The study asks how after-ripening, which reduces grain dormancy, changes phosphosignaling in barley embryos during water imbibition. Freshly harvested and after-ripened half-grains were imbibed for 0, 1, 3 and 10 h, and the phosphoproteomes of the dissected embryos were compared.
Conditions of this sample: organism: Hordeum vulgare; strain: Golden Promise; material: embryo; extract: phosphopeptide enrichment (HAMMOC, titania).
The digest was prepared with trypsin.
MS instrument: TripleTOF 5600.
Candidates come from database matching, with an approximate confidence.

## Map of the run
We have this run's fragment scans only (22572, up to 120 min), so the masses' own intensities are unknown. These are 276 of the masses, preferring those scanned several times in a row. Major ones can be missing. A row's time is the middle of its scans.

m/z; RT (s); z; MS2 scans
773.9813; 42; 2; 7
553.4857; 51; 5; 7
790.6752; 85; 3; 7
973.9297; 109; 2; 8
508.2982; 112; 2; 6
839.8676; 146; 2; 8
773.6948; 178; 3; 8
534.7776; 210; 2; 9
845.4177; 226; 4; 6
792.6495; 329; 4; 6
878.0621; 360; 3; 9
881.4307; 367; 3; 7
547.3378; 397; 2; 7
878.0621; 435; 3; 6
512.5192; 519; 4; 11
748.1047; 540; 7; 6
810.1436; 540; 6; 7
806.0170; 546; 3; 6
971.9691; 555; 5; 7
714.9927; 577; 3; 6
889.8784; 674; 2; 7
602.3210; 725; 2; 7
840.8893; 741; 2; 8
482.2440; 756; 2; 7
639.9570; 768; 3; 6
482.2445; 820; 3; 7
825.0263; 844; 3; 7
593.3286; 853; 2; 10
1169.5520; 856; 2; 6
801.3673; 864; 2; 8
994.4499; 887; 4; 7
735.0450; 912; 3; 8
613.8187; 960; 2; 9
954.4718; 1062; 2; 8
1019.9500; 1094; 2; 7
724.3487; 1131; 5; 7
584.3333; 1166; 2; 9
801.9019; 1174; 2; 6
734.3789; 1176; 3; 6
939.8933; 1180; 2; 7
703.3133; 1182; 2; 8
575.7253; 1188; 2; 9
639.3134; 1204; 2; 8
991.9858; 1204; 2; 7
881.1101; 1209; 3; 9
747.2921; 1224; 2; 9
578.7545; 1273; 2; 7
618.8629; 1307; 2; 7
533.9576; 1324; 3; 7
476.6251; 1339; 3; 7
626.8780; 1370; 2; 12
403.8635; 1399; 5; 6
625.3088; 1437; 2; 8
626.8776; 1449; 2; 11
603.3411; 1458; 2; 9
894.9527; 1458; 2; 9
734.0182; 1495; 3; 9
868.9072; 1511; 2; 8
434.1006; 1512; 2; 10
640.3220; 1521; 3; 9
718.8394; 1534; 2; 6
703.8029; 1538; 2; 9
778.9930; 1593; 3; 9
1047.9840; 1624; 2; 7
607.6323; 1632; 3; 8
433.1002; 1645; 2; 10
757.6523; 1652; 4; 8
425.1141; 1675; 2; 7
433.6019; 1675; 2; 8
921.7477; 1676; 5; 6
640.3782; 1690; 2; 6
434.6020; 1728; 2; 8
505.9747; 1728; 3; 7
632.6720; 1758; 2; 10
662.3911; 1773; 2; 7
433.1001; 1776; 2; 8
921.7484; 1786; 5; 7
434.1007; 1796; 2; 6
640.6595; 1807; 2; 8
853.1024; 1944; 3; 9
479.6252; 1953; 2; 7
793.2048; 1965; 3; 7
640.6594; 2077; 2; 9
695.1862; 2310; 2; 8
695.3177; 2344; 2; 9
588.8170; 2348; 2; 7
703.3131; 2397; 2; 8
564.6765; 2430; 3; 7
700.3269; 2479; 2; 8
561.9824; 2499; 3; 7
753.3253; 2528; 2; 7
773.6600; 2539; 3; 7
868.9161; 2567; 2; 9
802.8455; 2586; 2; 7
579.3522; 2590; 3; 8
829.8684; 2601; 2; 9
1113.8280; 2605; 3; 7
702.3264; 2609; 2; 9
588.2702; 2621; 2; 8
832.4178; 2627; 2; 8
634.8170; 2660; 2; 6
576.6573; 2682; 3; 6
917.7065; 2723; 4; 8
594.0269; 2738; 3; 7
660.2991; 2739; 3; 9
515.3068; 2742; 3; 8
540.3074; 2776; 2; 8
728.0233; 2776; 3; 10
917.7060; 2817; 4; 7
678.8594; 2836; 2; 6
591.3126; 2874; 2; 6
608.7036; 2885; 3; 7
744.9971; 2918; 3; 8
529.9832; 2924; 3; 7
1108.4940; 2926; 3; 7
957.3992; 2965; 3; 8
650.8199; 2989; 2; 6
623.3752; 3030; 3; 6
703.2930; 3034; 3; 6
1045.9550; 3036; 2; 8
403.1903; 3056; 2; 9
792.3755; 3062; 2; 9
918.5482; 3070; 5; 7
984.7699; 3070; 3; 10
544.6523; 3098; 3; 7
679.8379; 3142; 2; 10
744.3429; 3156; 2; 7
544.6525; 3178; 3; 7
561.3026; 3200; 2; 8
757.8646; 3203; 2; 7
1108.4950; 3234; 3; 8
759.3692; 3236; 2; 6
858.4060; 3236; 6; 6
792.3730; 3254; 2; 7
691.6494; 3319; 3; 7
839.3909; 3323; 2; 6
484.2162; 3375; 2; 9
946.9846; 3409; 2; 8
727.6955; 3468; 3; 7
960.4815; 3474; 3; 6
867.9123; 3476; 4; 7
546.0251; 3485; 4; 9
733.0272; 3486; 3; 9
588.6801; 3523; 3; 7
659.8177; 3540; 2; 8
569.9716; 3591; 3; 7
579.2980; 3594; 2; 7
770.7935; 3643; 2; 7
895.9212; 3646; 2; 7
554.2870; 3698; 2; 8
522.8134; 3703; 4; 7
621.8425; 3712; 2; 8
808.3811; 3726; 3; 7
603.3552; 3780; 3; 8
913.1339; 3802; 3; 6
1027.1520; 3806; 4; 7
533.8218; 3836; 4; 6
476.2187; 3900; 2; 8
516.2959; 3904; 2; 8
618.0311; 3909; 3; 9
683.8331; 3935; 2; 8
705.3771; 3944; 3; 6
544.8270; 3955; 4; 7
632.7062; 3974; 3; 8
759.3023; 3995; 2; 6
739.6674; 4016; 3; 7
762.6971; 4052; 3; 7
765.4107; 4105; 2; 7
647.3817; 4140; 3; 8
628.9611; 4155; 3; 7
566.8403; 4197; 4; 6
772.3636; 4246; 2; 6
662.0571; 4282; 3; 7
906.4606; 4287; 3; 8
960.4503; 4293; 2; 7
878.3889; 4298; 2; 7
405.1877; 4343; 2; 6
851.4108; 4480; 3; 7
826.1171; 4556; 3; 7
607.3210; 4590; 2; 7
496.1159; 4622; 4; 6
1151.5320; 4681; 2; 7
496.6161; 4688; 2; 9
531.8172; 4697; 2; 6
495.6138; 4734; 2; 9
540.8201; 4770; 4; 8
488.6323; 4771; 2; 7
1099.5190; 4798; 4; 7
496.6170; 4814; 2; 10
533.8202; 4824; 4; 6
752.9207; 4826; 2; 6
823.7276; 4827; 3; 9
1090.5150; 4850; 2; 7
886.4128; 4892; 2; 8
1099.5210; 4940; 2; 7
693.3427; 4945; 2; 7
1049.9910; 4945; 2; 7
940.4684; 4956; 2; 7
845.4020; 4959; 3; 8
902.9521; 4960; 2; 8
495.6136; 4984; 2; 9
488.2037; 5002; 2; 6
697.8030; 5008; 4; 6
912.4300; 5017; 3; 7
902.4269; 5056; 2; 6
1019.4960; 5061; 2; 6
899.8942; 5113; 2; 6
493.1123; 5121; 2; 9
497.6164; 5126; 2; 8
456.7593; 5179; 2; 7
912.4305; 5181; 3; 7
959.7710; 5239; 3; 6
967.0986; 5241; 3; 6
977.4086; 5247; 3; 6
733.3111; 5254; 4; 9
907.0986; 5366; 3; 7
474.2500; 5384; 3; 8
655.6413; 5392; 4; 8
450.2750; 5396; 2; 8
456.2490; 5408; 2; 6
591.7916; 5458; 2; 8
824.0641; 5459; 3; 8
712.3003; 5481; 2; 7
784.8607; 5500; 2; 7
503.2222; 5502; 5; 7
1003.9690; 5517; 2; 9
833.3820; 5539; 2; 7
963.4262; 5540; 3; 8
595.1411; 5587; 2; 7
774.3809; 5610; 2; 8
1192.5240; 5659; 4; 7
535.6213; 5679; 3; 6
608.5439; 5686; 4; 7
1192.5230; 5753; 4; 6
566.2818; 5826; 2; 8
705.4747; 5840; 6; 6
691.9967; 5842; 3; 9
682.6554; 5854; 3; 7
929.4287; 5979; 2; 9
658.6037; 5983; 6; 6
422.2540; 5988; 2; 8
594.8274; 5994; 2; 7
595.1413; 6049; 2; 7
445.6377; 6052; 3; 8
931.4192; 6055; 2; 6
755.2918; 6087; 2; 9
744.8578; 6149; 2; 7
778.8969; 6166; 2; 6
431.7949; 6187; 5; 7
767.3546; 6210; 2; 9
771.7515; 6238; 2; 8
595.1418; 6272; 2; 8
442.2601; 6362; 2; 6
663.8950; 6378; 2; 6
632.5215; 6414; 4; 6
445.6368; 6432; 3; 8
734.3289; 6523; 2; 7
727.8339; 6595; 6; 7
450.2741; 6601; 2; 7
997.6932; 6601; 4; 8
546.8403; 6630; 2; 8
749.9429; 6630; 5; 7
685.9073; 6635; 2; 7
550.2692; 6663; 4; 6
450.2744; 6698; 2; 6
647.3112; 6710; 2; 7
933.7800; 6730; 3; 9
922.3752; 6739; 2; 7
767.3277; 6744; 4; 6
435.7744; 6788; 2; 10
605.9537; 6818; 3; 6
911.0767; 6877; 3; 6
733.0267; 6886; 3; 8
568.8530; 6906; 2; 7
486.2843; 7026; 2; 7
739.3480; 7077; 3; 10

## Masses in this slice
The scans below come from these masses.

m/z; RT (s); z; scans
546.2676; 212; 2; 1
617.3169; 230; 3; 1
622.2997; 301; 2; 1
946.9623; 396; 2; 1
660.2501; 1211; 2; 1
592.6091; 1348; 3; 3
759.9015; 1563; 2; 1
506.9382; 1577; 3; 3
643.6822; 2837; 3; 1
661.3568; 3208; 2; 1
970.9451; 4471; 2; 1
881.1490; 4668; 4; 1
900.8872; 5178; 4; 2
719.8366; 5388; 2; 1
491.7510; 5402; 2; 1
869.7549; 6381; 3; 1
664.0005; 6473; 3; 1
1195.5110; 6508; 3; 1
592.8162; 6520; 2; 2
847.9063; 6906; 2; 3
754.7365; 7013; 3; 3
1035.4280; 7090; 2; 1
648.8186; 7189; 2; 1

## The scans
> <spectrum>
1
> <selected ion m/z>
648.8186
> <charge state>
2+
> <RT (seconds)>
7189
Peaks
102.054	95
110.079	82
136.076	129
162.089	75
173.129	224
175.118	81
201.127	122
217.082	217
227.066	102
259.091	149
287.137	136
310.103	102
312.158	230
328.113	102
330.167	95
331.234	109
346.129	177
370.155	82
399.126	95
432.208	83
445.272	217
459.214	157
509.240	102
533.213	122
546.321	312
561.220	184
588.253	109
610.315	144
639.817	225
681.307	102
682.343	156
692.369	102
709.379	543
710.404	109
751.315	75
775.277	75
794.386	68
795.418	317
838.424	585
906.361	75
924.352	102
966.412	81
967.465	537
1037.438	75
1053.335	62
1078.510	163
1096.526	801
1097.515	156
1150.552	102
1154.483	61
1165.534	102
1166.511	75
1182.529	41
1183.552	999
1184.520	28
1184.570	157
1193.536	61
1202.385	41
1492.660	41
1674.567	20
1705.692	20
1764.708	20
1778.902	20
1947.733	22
Top hit: ISEEEYTNAIK, probability 0.99
Peak identities: 331.23 (y3+), 445.27 (y4+), 546.32 (y5+), 709.38 (y6+), 838.42 (y7+), 967.47 (y8+), 1096.53 (y9+), 1183.55 (y10+), 201.13 (b2+), 330.17 (b3+), 459.21 (b4+), 588.25 (b5+), 751.32 (b6+), 966.41 (b8+), 1037.44 (b9+), 692.37 (y6-NH3+), 1078.51 (y9-H2O+), 1165.53 (y10-H2O+), 1166.51 (y10-NH3+), 312.16 (b3-H2O+), 173.13 (a2+), 639.82 (precursor-H2O++), 217.08 (int(SE)), 259.09 (int(EE)), 287.14 (int(TNA)), 102.05 (imm E), 136.08 (imm Y)

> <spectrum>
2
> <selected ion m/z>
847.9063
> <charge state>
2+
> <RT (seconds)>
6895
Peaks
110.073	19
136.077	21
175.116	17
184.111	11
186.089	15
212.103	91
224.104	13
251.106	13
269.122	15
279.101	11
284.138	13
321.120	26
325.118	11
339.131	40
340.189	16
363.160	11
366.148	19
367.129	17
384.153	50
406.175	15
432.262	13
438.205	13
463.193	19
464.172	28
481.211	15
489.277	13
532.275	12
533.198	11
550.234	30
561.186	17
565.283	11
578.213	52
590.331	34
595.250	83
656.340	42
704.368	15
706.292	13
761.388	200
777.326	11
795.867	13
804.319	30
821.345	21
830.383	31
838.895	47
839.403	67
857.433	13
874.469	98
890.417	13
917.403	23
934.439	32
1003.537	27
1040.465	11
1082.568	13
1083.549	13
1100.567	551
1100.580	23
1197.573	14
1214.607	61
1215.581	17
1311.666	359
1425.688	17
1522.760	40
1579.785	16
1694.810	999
Top hit: DGPNPNPEIGNTGGLSR, probability 0.99
Peak identities: 175.12 (y1+), 432.26 (y4+), 489.28 (y5+), 590.33 (y6+), 704.37 (y7+), 761.39 (y8+), 874.47 (y9+), 1100.57 (y11+), 1214.61 (y12+), 1311.67 (y13+), 656.34 (y13++), 1425.69 (y14+), 1522.76 (y15+), 1579.79 (y16+), 384.15 (b4+), 481.21 (b5+), 595.25 (b6+), 821.35 (b8+), 934.44 (b9+), 857.43 (y9-NH3+), 1082.57 (y11-H2O+), 1083.55 (y11-NH3+), 1197.57 (y12-NH3+), 367.13 (b4-NH3+), 463.19 (b5-H2O+), 464.17 (b5-NH3+), 578.21 (b6-NH3+), 804.32 (b8-NH3+), 917.40 (b9-NH3+), 838.90 (precursor-H2O++), 839.40 (precursor-NH3++), 1694.81 (precursor+), 212.10 (int(PN)), 269.12 (int(GPN)), 340.19 (int(PEI))

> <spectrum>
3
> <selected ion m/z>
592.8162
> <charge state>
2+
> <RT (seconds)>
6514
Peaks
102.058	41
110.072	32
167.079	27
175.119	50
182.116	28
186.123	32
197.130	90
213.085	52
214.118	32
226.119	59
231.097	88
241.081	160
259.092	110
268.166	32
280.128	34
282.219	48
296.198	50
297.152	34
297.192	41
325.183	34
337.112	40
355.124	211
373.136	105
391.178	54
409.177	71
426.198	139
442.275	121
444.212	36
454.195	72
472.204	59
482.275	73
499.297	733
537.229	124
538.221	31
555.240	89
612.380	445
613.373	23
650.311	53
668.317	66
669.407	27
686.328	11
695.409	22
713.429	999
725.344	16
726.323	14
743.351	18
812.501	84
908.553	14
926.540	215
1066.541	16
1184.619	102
Top hit: EENVTLGPAVR, probability 0.99
Peak identities: 175.12 (y1+), 442.28 (y4+), 499.30 (y5+), 612.38 (y6+), 713.43 (y7+), 812.50 (y8+), 926.54 (y9+), 259.09 (b2+), 373.14 (b3+), 472.20 (b4+), 686.33 (b6+), 743.35 (b7+), 482.28 (y5-NH3+), 695.41 (y7-H2O+), 241.08 (b2-H2O+), 355.12 (b3-H2O+), 454.20 (b4-H2O+), 555.24 (b5-H2O+), 668.32 (b6-H2O+), 725.34 (b7-H2O+), 726.32 (b7-NH3+), 231.10 (a2+), 1184.62 (precursor+), 186.12 (int(NV-CO)), 214.12 (int(NV)), 226.12 (int(GPA)), 268.17 (int(LGP))

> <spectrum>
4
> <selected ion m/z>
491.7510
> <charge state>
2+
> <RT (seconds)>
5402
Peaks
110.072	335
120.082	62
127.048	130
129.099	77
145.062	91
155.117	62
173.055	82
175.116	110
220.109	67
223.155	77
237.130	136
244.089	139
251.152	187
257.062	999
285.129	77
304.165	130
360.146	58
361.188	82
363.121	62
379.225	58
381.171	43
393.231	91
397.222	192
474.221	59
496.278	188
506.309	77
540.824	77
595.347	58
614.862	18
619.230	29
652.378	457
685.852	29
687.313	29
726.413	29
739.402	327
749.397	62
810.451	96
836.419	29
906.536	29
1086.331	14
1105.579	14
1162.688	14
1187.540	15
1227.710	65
Top hit: GDASGVVHLQ, probability 0.99
Peak identities: 397.22 (y3+), 496.28 (y4+), 595.35 (y5+), 652.38 (y6+), 739.40 (y7+), 810.45 (y8+), 173.06 (b2+), 244.09 (b3+), 836.42 (b9+), 145.06 (a2+), 110.07 (imm H)

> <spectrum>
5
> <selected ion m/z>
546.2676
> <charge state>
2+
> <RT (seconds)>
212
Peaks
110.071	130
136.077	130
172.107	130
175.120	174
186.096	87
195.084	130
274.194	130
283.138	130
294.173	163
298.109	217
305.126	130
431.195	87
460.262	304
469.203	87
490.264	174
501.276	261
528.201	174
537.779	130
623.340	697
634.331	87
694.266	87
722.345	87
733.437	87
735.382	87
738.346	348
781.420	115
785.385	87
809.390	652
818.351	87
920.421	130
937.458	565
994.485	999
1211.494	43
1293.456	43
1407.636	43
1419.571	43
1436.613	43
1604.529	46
Top hit: PGQADYWVR, probability 0.99
Peak identities: 175.12 (y1+), 460.26 (y3+), 623.34 (y4+), 738.35 (y5+), 809.39 (y6+), 937.46 (y7+), 994.49 (y8+), 283.14 (b3+), 469.20 (b5+), 818.35 (b7+), 920.42 (y7-NH3+), 136.08 (imm Y)

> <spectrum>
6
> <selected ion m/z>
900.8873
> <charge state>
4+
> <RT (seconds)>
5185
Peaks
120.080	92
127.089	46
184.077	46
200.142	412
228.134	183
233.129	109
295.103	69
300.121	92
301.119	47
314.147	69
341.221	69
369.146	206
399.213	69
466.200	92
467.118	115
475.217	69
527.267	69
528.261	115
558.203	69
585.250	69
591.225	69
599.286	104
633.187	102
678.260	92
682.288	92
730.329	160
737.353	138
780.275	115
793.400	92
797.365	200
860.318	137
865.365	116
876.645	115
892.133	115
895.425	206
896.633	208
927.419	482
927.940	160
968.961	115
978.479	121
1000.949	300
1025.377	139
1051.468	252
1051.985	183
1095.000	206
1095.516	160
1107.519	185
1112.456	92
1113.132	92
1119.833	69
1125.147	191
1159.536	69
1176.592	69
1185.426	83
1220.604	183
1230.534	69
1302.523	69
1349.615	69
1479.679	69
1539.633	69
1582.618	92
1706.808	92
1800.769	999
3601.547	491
Top hit: NLPSDS(+79.97)PSFSGDQSTFM(+15.99)LDEELELEHAEHSR, probability 0.60; else NLPS(+79.97)DSPSFSGDQSTFM(+15.99)LDEELELEHAEHSR, probability 0.15; else NLPSDSPS(+79.97)FSGDQSTFM(+15.99)LDEELELEHAEHSR, probability 0.10; else NLPSDSPSFS(+79.97)GDQSTFM(+15.99)LDEELELEHAEHSR, probability 0.05
Positional isomers that this scan does not fully resolve.
Peak identities, assuming the first: 399.21 (y3+), 528.26 (y4+), 599.29 (y5+), 978.48 (y8+), 1107.52 (y9+), 1220.60 (y10+), 797.37 (y13++), 1706.81 (y14+), 927.42 (y15++), 1000.95 (y16++), 1051.47 (y17++), 1095.00 (y18++), 730.33 (y18+++), 1125.15 (y29+++), 228.13 (b2+), 895.43 (y15-CH4SO++), 968.96 (y16-CH4SO++), 860.32 (b8-H2O+), 1582.62 (b15-H2O+), 200.14 (a2+), 896.63 (precursor-NH3++++), 1800.77 (precursor++), 300.12 (int(PSD)), 467.12 (int(PSDS(+79.97))), 120.08 (imm F)

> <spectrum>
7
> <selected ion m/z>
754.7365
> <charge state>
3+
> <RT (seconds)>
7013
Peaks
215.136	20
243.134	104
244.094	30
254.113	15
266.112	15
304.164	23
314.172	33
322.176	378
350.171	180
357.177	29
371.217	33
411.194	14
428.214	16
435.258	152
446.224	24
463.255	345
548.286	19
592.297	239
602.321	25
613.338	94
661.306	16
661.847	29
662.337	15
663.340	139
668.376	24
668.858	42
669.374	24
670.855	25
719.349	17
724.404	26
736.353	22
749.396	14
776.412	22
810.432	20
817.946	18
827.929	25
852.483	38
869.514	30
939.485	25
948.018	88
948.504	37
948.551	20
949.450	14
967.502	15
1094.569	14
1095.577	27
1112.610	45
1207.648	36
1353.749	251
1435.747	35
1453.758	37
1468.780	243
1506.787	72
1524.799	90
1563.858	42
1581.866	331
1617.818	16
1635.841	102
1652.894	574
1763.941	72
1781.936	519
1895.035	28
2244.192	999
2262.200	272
Top hit: ALDELVKGHMDAKEAHVLER picked at isotope +1, probability 0.35; else another sequence or form, probability 0.65
Peak identities: 304.16 (y2+), 724.40 (y6+), 1095.58 (y19++), 1094.57 (b10+), 411.19 (b4-H2O+)

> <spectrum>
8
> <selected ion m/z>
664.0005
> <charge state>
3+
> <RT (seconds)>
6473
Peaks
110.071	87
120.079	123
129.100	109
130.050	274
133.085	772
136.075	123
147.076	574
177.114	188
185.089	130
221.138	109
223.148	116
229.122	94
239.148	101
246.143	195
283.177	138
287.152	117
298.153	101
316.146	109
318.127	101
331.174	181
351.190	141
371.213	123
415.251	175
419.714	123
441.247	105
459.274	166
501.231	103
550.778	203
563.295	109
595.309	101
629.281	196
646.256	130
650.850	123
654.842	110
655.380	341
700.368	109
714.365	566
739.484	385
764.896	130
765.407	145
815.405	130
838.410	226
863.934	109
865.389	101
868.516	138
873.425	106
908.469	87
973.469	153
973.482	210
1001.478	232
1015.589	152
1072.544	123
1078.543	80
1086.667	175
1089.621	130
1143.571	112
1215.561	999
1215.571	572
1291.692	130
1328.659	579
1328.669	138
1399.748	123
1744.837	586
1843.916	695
Top hit: HGRPFWGYVDLVTTDVQ, probability 0.99
Peak identities: 147.08 (y1+), 246.14 (y2+), 351.19 (b3+), 595.31 (b5+), 838.41 (b7+), 419.71 (b7++), 1001.48 (b8+), 501.23 (b8++), 550.78 (b9++), 1215.57 (b10+), 1328.66 (b11+), 714.37 (b12++), 764.90 (b13++), 815.41 (b14++), 1744.84 (b15+), 1843.92 (b16+), 130.05 (y1-NH3+), 229.12 (y2-NH3+), 873.43 (y8-NH3+), 863.93 (b15-H2O++), 973.48 (a8+), 110.07 (imm H), 120.08 (imm F), 136.08 (imm Y)

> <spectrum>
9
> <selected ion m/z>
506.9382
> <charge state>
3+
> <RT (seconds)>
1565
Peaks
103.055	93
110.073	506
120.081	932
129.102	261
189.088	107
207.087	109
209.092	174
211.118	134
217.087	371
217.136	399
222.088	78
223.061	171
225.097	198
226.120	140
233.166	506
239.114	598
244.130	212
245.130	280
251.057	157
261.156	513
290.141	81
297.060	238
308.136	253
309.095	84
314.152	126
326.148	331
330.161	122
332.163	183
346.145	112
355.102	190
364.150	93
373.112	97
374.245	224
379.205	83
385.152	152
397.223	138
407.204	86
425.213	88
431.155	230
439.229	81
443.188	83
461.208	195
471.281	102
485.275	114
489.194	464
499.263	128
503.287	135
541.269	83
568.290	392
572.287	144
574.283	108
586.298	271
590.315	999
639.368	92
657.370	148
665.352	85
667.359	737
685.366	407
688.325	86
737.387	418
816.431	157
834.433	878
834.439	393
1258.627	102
Top hit: FITHSVPFSEINK, probability 0.99
Peak identities: 374.25 (y3+), 503.29 (y4+), 590.32 (y5+), 737.39 (y6+), 834.43 (y7+), 261.16 (b2+), 499.26 (b4+), 586.30 (b5+), 685.37 (b6+), 1258.63 (b11+), 129.10 (y1-H2O+), 244.13 (y2-NH3+), 485.28 (y4-H2O+), 816.43 (y7-H2O+), 568.29 (b5-H2O+), 667.36 (b6-H2O+), 233.17 (a2+), 657.37 (a6+), 207.09 (int(HS-H2O)), 211.12 (int(TH-CO)), 225.10 (int(HS)), 239.11 (int(TH)), 245.13 (int(PF)), 308.14 (int(THS-H2O)), 314.15 (int(PFS-H2O)), 326.15 (int(THS)), 332.16 (int(PFS)), 364.15 (int(FSE)), 425.21 (int(THSV)), 439.23 (int(ITHS)), 574.28 (int(PFSEI)), 688.33 (int(PFSEIN)), 110.07 (imm H), 120.08 (imm F)

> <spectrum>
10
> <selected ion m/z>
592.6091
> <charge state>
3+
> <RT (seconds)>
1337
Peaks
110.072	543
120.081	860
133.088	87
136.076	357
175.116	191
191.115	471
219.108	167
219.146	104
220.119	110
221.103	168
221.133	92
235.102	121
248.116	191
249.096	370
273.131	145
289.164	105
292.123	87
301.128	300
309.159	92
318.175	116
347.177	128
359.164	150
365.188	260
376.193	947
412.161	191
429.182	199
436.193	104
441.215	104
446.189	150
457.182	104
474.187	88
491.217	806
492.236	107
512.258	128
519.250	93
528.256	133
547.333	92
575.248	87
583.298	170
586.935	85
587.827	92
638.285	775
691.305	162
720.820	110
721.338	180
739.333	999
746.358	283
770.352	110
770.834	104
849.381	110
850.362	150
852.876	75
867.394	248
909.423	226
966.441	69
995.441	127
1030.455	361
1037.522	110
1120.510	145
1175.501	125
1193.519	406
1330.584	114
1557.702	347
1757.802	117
Top hit: AFVQHYYQTFDSNR, probability 0.99
Peak identities: 175.12 (y1+), 289.16 (y2+), 376.19 (y3+), 491.22 (y4+), 638.29 (y5+), 739.33 (y6+), 867.39 (y7+), 1030.46 (y8+), 1193.52 (y9+), 1330.58 (y10+), 1557.70 (y12+), 852.88 (y13++), 318.18 (b3+), 583.30 (b5+), 746.36 (b6+), 909.42 (b7+), 519.25 (b8++), 359.16 (y3-NH3+), 474.19 (y4-NH3+), 849.38 (y7-H2O+), 850.36 (y7-NH3+), 1175.50 (y9-H2O+), 720.82 (y11-H2O++), 770.35 (y12-H2O++), 770.83 (y12-NH3++), 1120.51 (b9-H2O+), 191.12 (a2+), 586.94 (precursor-NH3+++), 301.13 (int(HY)), 512.26 (int(FVQH)), 528.26 (int(VQHY)), 110.07 (imm H), 120.08 (imm F), 136.08 (imm Y)

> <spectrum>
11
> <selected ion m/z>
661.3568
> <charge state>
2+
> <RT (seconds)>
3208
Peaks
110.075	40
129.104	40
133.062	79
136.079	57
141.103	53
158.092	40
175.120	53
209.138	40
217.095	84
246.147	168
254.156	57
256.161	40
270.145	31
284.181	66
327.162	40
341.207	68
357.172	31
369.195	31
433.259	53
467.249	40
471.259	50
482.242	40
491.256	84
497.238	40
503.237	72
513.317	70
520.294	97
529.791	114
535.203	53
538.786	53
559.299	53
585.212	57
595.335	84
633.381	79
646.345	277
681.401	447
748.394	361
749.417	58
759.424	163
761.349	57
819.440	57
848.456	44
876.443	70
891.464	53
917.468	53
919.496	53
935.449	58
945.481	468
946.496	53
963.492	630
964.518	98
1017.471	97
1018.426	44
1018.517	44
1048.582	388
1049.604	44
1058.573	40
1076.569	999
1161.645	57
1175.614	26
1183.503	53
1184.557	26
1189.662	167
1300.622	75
Top hit: RLYSLDAGSIIN, probability 0.99
Peak identities: 133.06 (y1+), 246.15 (y2+), 433.26 (b3+), 520.29 (b4+), 633.38 (b5+), 748.39 (b6+), 819.44 (b7+), 876.44 (b8+), 963.49 (b9+), 482.24 (b9++), 1076.57 (b10+), 538.79 (b10++), 1189.66 (b11+), 595.34 (b11++), 945.48 (b9-H2O+), 1058.57 (b10-H2O+), 529.79 (b10-H2O++), 1048.58 (a10+)

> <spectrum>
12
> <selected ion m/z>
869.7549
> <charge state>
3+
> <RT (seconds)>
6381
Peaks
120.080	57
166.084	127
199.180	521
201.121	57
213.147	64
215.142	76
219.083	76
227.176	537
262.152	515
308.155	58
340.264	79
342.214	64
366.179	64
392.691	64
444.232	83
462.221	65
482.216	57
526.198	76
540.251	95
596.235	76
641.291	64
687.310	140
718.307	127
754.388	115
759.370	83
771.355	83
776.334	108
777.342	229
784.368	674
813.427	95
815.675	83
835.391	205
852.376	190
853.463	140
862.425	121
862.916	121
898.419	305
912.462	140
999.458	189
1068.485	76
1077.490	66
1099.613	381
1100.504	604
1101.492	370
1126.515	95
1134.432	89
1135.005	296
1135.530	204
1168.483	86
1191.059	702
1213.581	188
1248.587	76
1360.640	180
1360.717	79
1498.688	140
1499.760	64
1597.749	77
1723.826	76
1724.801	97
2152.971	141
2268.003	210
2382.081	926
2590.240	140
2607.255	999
Top hit: IIIDSNNNPEHFLTTNPFYDSR, probability 0.99
Peak identities: 262.15 (y2+), 540.25 (y4+), 687.31 (y5+), 784.37 (y6+), 392.69 (y6++), 898.42 (y7+), 999.46 (y8+), 1100.50 (y9+), 1213.58 (y10+), 1360.64 (y11+), 1723.83 (y14+), 862.43 (y14++), 2152.97 (y18+), 2268.00 (y19+), 1191.06 (y20++), 227.18 (b2+), 340.26 (b3+), 754.39 (b13++), 912.46 (b16++), 1068.49 (y18-NH3++), 199.18 (a2+), 2607.26 (precursor+), 215.14 (int(LT)), 120.08 (imm F)

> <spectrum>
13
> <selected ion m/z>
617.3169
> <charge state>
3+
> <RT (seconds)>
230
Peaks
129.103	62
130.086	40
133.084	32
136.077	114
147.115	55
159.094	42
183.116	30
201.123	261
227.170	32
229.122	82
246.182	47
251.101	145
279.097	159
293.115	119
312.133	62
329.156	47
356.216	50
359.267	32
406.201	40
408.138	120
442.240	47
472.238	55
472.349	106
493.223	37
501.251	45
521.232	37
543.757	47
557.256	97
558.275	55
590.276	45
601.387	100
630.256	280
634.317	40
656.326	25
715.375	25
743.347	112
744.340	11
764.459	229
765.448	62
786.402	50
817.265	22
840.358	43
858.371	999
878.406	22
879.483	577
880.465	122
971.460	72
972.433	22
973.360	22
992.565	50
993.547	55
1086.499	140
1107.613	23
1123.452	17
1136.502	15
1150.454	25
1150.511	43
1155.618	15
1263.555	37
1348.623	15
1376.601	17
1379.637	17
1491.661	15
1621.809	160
Top hit: DLGRDWDIDYELLVK, probability 0.99
Peak identities: 147.12 (y1+), 246.18 (y2+), 359.27 (y3+), 472.35 (y4+), 601.39 (y5+), 764.46 (y6+), 879.48 (y7+), 992.57 (y8+), 1107.61 (y9+), 1621.81 (y13+), 229.12 (b2+), 442.24 (b4+), 743.35 (b6+), 858.37 (b7+), 971.46 (b8+), 1086.50 (b9+), 543.76 (b9++), 1491.66 (b12+), 129.10 (y1-H2O+), 130.09 (y1-NH3+), 840.36 (b7-H2O+), 201.12 (a2+), 251.10 (int(DY-CO)), 279.10 (int(DY)), 293.12 (int(YE)), 329.16 (int(GRD)), 356.22 (int(ELL)), 406.20 (int(YEL)), 408.14 (int(DYE)), 136.08 (imm Y), 159.09 (imm W)

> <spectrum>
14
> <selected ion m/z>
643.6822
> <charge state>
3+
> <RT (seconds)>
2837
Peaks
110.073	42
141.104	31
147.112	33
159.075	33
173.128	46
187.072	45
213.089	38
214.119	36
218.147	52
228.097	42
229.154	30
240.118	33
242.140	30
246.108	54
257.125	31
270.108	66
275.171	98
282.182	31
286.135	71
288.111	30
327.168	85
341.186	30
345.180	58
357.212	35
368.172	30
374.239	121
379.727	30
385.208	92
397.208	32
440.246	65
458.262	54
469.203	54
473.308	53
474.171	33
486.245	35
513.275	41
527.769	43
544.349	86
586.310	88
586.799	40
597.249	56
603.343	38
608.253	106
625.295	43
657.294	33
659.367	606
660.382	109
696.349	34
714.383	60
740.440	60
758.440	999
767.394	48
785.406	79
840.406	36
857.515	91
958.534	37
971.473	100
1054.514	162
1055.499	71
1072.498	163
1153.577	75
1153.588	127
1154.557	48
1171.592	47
Top hit: TGSVLQQAGETVVDAVVGAK, probability 0.99
Peak identities: 147.11 (y1+), 218.15 (y2+), 275.17 (y3+), 374.24 (y4+), 473.31 (y5+), 544.35 (y6+), 659.37 (y7+), 758.44 (y8+), 379.73 (y8++), 857.52 (y9+), 159.08 (b2+), 246.11 (b3+), 345.18 (b4+), 458.26 (b5+), 586.31 (b6+), 714.38 (b7+), 785.41 (b8+), 971.47 (b10+), 1171.59 (b12+), 357.21 (y4-NH3+), 740.44 (y8-H2O+), 228.10 (b3-H2O+), 327.17 (b4-H2O+), 440.25 (b5-H2O+), 767.39 (b8-H2O+), 1054.51 (b11-H2O+), 1055.50 (b11-NH3+), 1153.59 (b12-H2O+), 1154.56 (b12-NH3+), 187.07 (int(GE)), 257.13 (int(QQ)), 385.21 (int(VVDA))

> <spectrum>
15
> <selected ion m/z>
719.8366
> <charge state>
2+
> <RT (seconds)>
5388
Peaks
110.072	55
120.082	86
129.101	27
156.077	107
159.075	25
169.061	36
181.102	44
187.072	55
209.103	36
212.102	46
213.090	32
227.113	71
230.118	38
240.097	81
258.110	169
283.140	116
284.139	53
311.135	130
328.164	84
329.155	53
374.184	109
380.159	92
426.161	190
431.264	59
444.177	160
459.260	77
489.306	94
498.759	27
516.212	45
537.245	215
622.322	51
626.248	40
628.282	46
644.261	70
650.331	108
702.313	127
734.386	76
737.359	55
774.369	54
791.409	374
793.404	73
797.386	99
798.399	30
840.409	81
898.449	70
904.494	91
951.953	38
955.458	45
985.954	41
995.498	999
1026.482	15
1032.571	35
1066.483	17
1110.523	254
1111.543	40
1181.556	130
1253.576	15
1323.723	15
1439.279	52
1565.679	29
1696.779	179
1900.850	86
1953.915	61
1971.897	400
Top hit: EGAADPTFLYFAH, probability 0.99
Peak identities: 156.08 (y1+), 227.11 (y2+), 374.18 (y3+), 537.25 (y4+), 650.33 (y5+), 797.39 (y6+), 898.45 (y7+), 995.50 (y8+), 1110.52 (y9+), 1181.56 (y10+), 187.07 (b2+), 258.11 (b3+), 444.18 (b5+), 209.10 (y2-H2O+), 169.06 (b2-H2O+), 240.10 (b3-H2O+), 311.14 (b4-H2O+), 426.16 (b5-H2O+), 159.08 (a2+), 459.26 (int(PTFL)), 622.32 (int(PTFLY)), 110.07 (imm H), 120.08 (imm F)

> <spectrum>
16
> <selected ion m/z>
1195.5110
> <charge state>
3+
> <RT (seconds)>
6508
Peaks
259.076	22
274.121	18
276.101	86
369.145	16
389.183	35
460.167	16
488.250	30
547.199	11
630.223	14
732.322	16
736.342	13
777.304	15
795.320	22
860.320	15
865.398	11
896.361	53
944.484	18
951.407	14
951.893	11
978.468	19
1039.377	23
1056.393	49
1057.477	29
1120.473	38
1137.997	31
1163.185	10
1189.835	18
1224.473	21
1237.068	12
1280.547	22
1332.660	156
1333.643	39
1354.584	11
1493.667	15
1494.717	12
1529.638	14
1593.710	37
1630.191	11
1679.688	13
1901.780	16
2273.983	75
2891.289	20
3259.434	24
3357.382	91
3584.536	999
Top hit: DLPSNS(+79.97)PSFSGDQSTFMLDEELELEHAEHSR, probability 0.65; else NLPSDS(+79.97)PSFSGDQSTFMLDEELELEHAEHSR, probability 0.25; else another sequence or form, probability 0.10
Another sequence also explains some of the peaks.
Peak identities, assuming the first: 736.34 (y6+), 865.40 (y7+), 978.47 (y8+), 1593.71 (y13+), 1237.07 (y21++), 1280.55 (y22++), 2891.29 (y25+), 1529.64 (y26++), 1630.19 (y28++), 860.32 (b8-H2O+), 1189.84 (precursor-NH3+++)

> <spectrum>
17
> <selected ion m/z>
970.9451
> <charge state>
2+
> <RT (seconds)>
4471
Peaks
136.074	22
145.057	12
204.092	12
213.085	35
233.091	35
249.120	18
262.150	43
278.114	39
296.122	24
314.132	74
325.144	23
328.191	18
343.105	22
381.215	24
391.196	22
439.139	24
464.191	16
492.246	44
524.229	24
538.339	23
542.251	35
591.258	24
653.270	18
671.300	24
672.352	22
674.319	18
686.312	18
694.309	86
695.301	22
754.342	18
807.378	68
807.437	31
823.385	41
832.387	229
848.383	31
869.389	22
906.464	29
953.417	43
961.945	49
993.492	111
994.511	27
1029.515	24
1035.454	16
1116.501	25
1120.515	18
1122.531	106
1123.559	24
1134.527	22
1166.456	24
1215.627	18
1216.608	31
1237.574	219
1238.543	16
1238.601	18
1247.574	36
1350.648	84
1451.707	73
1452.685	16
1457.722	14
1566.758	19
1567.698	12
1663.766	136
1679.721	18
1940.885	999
Top hit: YNPDTLDESVLW(+15.99)TESR, probability 0.90
Peak identities: 262.15 (y2+), 391.20 (y3+), 492.25 (y4+), 694.31 (y5+), 906.46 (y7+), 993.49 (y8+), 1122.53 (y9+), 1237.57 (y10+), 1350.65 (y11+), 1451.71 (y12+), 1566.76 (y13+), 1663.77 (y14+), 832.39 (y14++), 278.11 (b2+), 1247.57 (b11+), 1679.72 (b14+), 823.39 (y14-H2O++), 686.31 (b6-H2O+), 1116.50 (b10-H2O+), 961.95 (precursor-H2O++), 1940.89 (precursor+), 213.09 (int(PD)), 296.12 (int(PDT-H2O)), 314.13 (int(PDT)), 136.07 (imm Y)

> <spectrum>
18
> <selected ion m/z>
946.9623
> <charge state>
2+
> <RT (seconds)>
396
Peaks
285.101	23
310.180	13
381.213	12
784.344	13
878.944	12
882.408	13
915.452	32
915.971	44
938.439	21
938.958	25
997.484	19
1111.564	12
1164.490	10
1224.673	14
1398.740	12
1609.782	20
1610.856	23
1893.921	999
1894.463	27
Top hit: HM(+15.99)GPGSSIINTTSVNAYK, probability 0.60; else another sequence or form, probability 0.40
Peak identities: 310.18 (y2+), 381.21 (y3+), 997.48 (y9+), 285.10 (b2+), 938.44 (precursor-NH3++)

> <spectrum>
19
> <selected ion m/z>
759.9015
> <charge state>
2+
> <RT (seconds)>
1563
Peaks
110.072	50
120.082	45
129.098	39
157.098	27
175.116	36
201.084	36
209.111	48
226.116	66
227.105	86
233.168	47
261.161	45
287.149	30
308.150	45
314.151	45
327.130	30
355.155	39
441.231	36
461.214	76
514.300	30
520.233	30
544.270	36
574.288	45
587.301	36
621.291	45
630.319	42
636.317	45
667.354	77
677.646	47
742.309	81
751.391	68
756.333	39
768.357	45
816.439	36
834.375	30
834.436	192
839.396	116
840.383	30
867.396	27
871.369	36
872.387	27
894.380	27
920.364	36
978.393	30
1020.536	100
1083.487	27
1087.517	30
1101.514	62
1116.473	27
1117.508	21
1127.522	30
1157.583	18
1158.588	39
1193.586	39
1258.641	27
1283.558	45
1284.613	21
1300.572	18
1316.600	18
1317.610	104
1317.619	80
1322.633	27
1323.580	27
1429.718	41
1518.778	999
The same neutral mass as scan 9, in a different charge state and at about the same time. The peaks in common include scan 9's b2+, b11+ and y7+.
Top hit: FITHSVPFSEINK, probability 0.90
Peak identities: 834.44 (y7+), 1020.54 (y9+), 1157.58 (y10+), 261.16 (b2+), 1258.64 (b11+), 816.44 (y7-H2O+), 667.35 (b6-H2O+), 233.17 (a2+), 751.39 (precursor-NH3++), 110.07 (imm H), 120.08 (imm F)

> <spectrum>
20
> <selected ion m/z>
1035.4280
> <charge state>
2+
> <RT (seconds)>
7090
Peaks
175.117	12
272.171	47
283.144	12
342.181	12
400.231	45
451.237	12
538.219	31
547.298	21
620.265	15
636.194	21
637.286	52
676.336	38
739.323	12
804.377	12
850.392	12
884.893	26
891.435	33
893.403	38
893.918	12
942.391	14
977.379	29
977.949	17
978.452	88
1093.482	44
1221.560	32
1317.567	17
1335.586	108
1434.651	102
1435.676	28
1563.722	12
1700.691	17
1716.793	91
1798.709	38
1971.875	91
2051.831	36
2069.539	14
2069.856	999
Top hit: DAS(+79.97)PGQVNQDSSQEFQPR, probability 0.99
Peak identities: 175.12 (y1+), 272.17 (y2+), 400.23 (y3+), 547.30 (y4+), 676.34 (y5+), 891.44 (y7+), 978.45 (y8+), 1093.48 (y9+), 1221.56 (y10+), 1335.59 (y11+), 1434.65 (y12+), 1716.79 (y15+), 942.39 (y16++), 636.19 (b6+), 977.38 (b9+), 1798.71 (b16+), 1317.57 (y11-H2O+), 850.39 (y15-NH3++), 893.40 (y16-H3PO4++), 538.22 (b6-H3PO4+), 637.29 (b7-H3PO4+), 1700.69 (b16-H3PO4+), 2069.86 (precursor+)

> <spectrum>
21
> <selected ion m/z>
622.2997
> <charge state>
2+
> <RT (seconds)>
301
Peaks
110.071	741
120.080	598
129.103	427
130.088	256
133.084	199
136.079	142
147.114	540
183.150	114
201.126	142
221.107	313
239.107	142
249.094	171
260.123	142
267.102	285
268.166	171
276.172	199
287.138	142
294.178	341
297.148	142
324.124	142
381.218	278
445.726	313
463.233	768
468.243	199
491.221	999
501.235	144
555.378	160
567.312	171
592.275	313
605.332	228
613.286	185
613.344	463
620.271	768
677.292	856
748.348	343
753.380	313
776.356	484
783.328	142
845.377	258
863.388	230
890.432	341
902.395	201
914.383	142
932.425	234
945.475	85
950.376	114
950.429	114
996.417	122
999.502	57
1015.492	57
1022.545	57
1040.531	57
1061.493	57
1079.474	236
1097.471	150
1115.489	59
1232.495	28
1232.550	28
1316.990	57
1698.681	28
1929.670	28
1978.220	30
Top hit: (-17.03)-QLEHEGVSSFK, probability 0.99
Peak identities: 147.11 (y1+), 294.18 (y2+), 381.22 (y3+), 468.24 (y4+), 567.31 (y5+), 753.38 (y7+), 890.43 (y8+), 445.73 (y8++), 491.22 (b4+), 620.27 (b5+), 677.29 (b6+), 776.36 (b7+), 863.39 (b8+), 950.43 (b9+), 1097.47 (b10+), 129.10 (y1-H2O+), 130.09 (y1-NH3+), 276.17 (y2-H2O+), 501.24 (y9-H2O++), 845.38 (b8-H2O+), 932.43 (b9-H2O+), 1079.47 (b10-H2O+), 463.23 (a4+), 592.28 (a5+), 613.29 (precursor-H2O++), 110.07 (imm H), 120.08 (imm F)

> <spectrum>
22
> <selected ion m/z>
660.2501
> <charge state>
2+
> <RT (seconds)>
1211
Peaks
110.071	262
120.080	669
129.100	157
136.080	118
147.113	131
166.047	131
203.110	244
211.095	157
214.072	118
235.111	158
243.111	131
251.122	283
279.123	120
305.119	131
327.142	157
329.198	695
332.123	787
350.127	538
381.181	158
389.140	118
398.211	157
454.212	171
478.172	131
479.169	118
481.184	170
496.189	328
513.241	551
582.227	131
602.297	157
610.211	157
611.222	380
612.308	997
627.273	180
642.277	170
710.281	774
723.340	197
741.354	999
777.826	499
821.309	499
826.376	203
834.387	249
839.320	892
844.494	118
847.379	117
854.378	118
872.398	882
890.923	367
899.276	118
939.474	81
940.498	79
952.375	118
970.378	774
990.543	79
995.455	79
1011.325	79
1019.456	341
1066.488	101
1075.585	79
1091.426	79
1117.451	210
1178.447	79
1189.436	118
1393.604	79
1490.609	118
Top hit: DSFMEVDS(+79.97)PGR, probability 0.99
Peak identities: 329.20 (y3+), 496.19 (y4+), 611.22 (y5+), 710.28 (y6+), 839.32 (y7+), 970.38 (y8+), 1117.45 (y9+), 481.18 (b4+), 610.21 (b5+), 398.21 (y4-H3PO4+), 478.17 (y4-H2O+), 479.17 (y4-NH3+), 513.24 (y5-H3PO4+), 612.31 (y6-H3PO4+), 741.35 (y7-H3PO4+), 821.31 (y7-H2O+), 872.40 (y8-H3PO4+), 952.38 (y8-H2O+), 1019.46 (y9-H3PO4+), 332.12 (b3-H2O+), 582.23 (a5+), 235.11 (int(SF)), 120.08 (imm F)

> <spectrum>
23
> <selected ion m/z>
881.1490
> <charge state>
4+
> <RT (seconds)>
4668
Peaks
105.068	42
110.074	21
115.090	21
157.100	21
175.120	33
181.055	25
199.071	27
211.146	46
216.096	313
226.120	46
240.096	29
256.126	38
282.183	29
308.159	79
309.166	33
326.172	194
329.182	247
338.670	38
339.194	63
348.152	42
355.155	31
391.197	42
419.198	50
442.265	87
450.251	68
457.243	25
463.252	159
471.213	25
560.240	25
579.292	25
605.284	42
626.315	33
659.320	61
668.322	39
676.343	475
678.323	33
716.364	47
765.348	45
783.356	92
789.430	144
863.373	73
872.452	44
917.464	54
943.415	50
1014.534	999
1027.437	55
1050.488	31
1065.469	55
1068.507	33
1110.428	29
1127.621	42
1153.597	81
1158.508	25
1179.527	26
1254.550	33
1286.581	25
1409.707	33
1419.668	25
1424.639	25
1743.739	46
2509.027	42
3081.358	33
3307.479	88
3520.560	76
Top hit: SQMFQQSSC(+57.02)HVLQ(+0.98)QQC(+57.02)C(+57.02)QQLPQIPEQFR, probability 0.15; else SQMFQ(+0.98)QSSC(+57.02)HVLQQQC(+57.02)C(+57.02)QQLPQIPEQFR, probability 0.15; else SQMFQQ(+0.98)SSC(+57.02)HVLQQQC(+57.02)C(+57.02)QQLPQIPEQFR, probability 0.15; else SQMFQQSSC(+57.02)HVLQQ(+0.98)QC(+57.02)C(+57.02)QQLPQIPEQFR, probability 0.15; else another sequence or form, probability 0.40
Peak identities, assuming the first: 175.12 (y1+), 450.25 (y3+), 579.29 (y4+), 676.34 (y5+), 338.67 (y5++), 789.43 (y6+), 1014.53 (y8+), 1127.62 (y9+), 216.10 (b2+), 1254.55 (b20++), 659.32 (y5-NH3+), 199.07 (b2-NH3+), 211.15 (int(LP)), 226.12 (int(PQ)), 110.07 (imm H)

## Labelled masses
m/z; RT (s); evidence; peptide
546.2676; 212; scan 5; PGQADYWVR
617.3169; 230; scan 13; DLGRDWDIDYELLVK
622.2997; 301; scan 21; (-17.03)-QLEHEGVSSFK
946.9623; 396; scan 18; HM(+15.99)GPGSSIINTTSVNAYK (uncertain)
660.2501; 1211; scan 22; DSFMEVDS(+79.97)PGR
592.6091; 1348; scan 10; AFVQHYYQTFDSNR
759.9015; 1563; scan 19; FITHSVPFSEINK
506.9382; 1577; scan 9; FITHSVPFSEINK
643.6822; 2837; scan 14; TGSVLQQAGETVVDAVVGAK
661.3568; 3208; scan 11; RLYSLDAGSIIN
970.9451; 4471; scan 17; YNPDTLDESVLW(+15.99)TESR
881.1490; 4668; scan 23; SQMFQQSSC(+57.02)HVLQ(+0.98)QQC(+57.02)C(+57.02)QQLPQIPEQFR (only a guess)
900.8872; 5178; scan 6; NLPSDS(+79.97)PSFSGDQSTFM(+15.99)LDEELELEHAEHSR (site uncertain)
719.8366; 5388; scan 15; EGAADPTFLYFAH
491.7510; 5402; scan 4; GDASGVVHLQ
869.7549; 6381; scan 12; IIIDSNNNPEHFLTTNPFYDSR
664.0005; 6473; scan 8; HGRPFWGYVDLVTTDVQ
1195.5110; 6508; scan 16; DLPSNS(+79.97)PSFSGDQSTFMLDEELELEHAEHSR (uncertain)
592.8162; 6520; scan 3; EENVTLGPAVR
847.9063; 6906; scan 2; DGPNPNPEIGNTGGLSR
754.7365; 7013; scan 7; ALDELVKGHMDAKEAHVLER picked at isotope +1 (only a guess)
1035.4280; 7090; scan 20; DAS(+79.97)PGQVNQDSSQEFQPR
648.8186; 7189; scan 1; ISEEEYTNAIK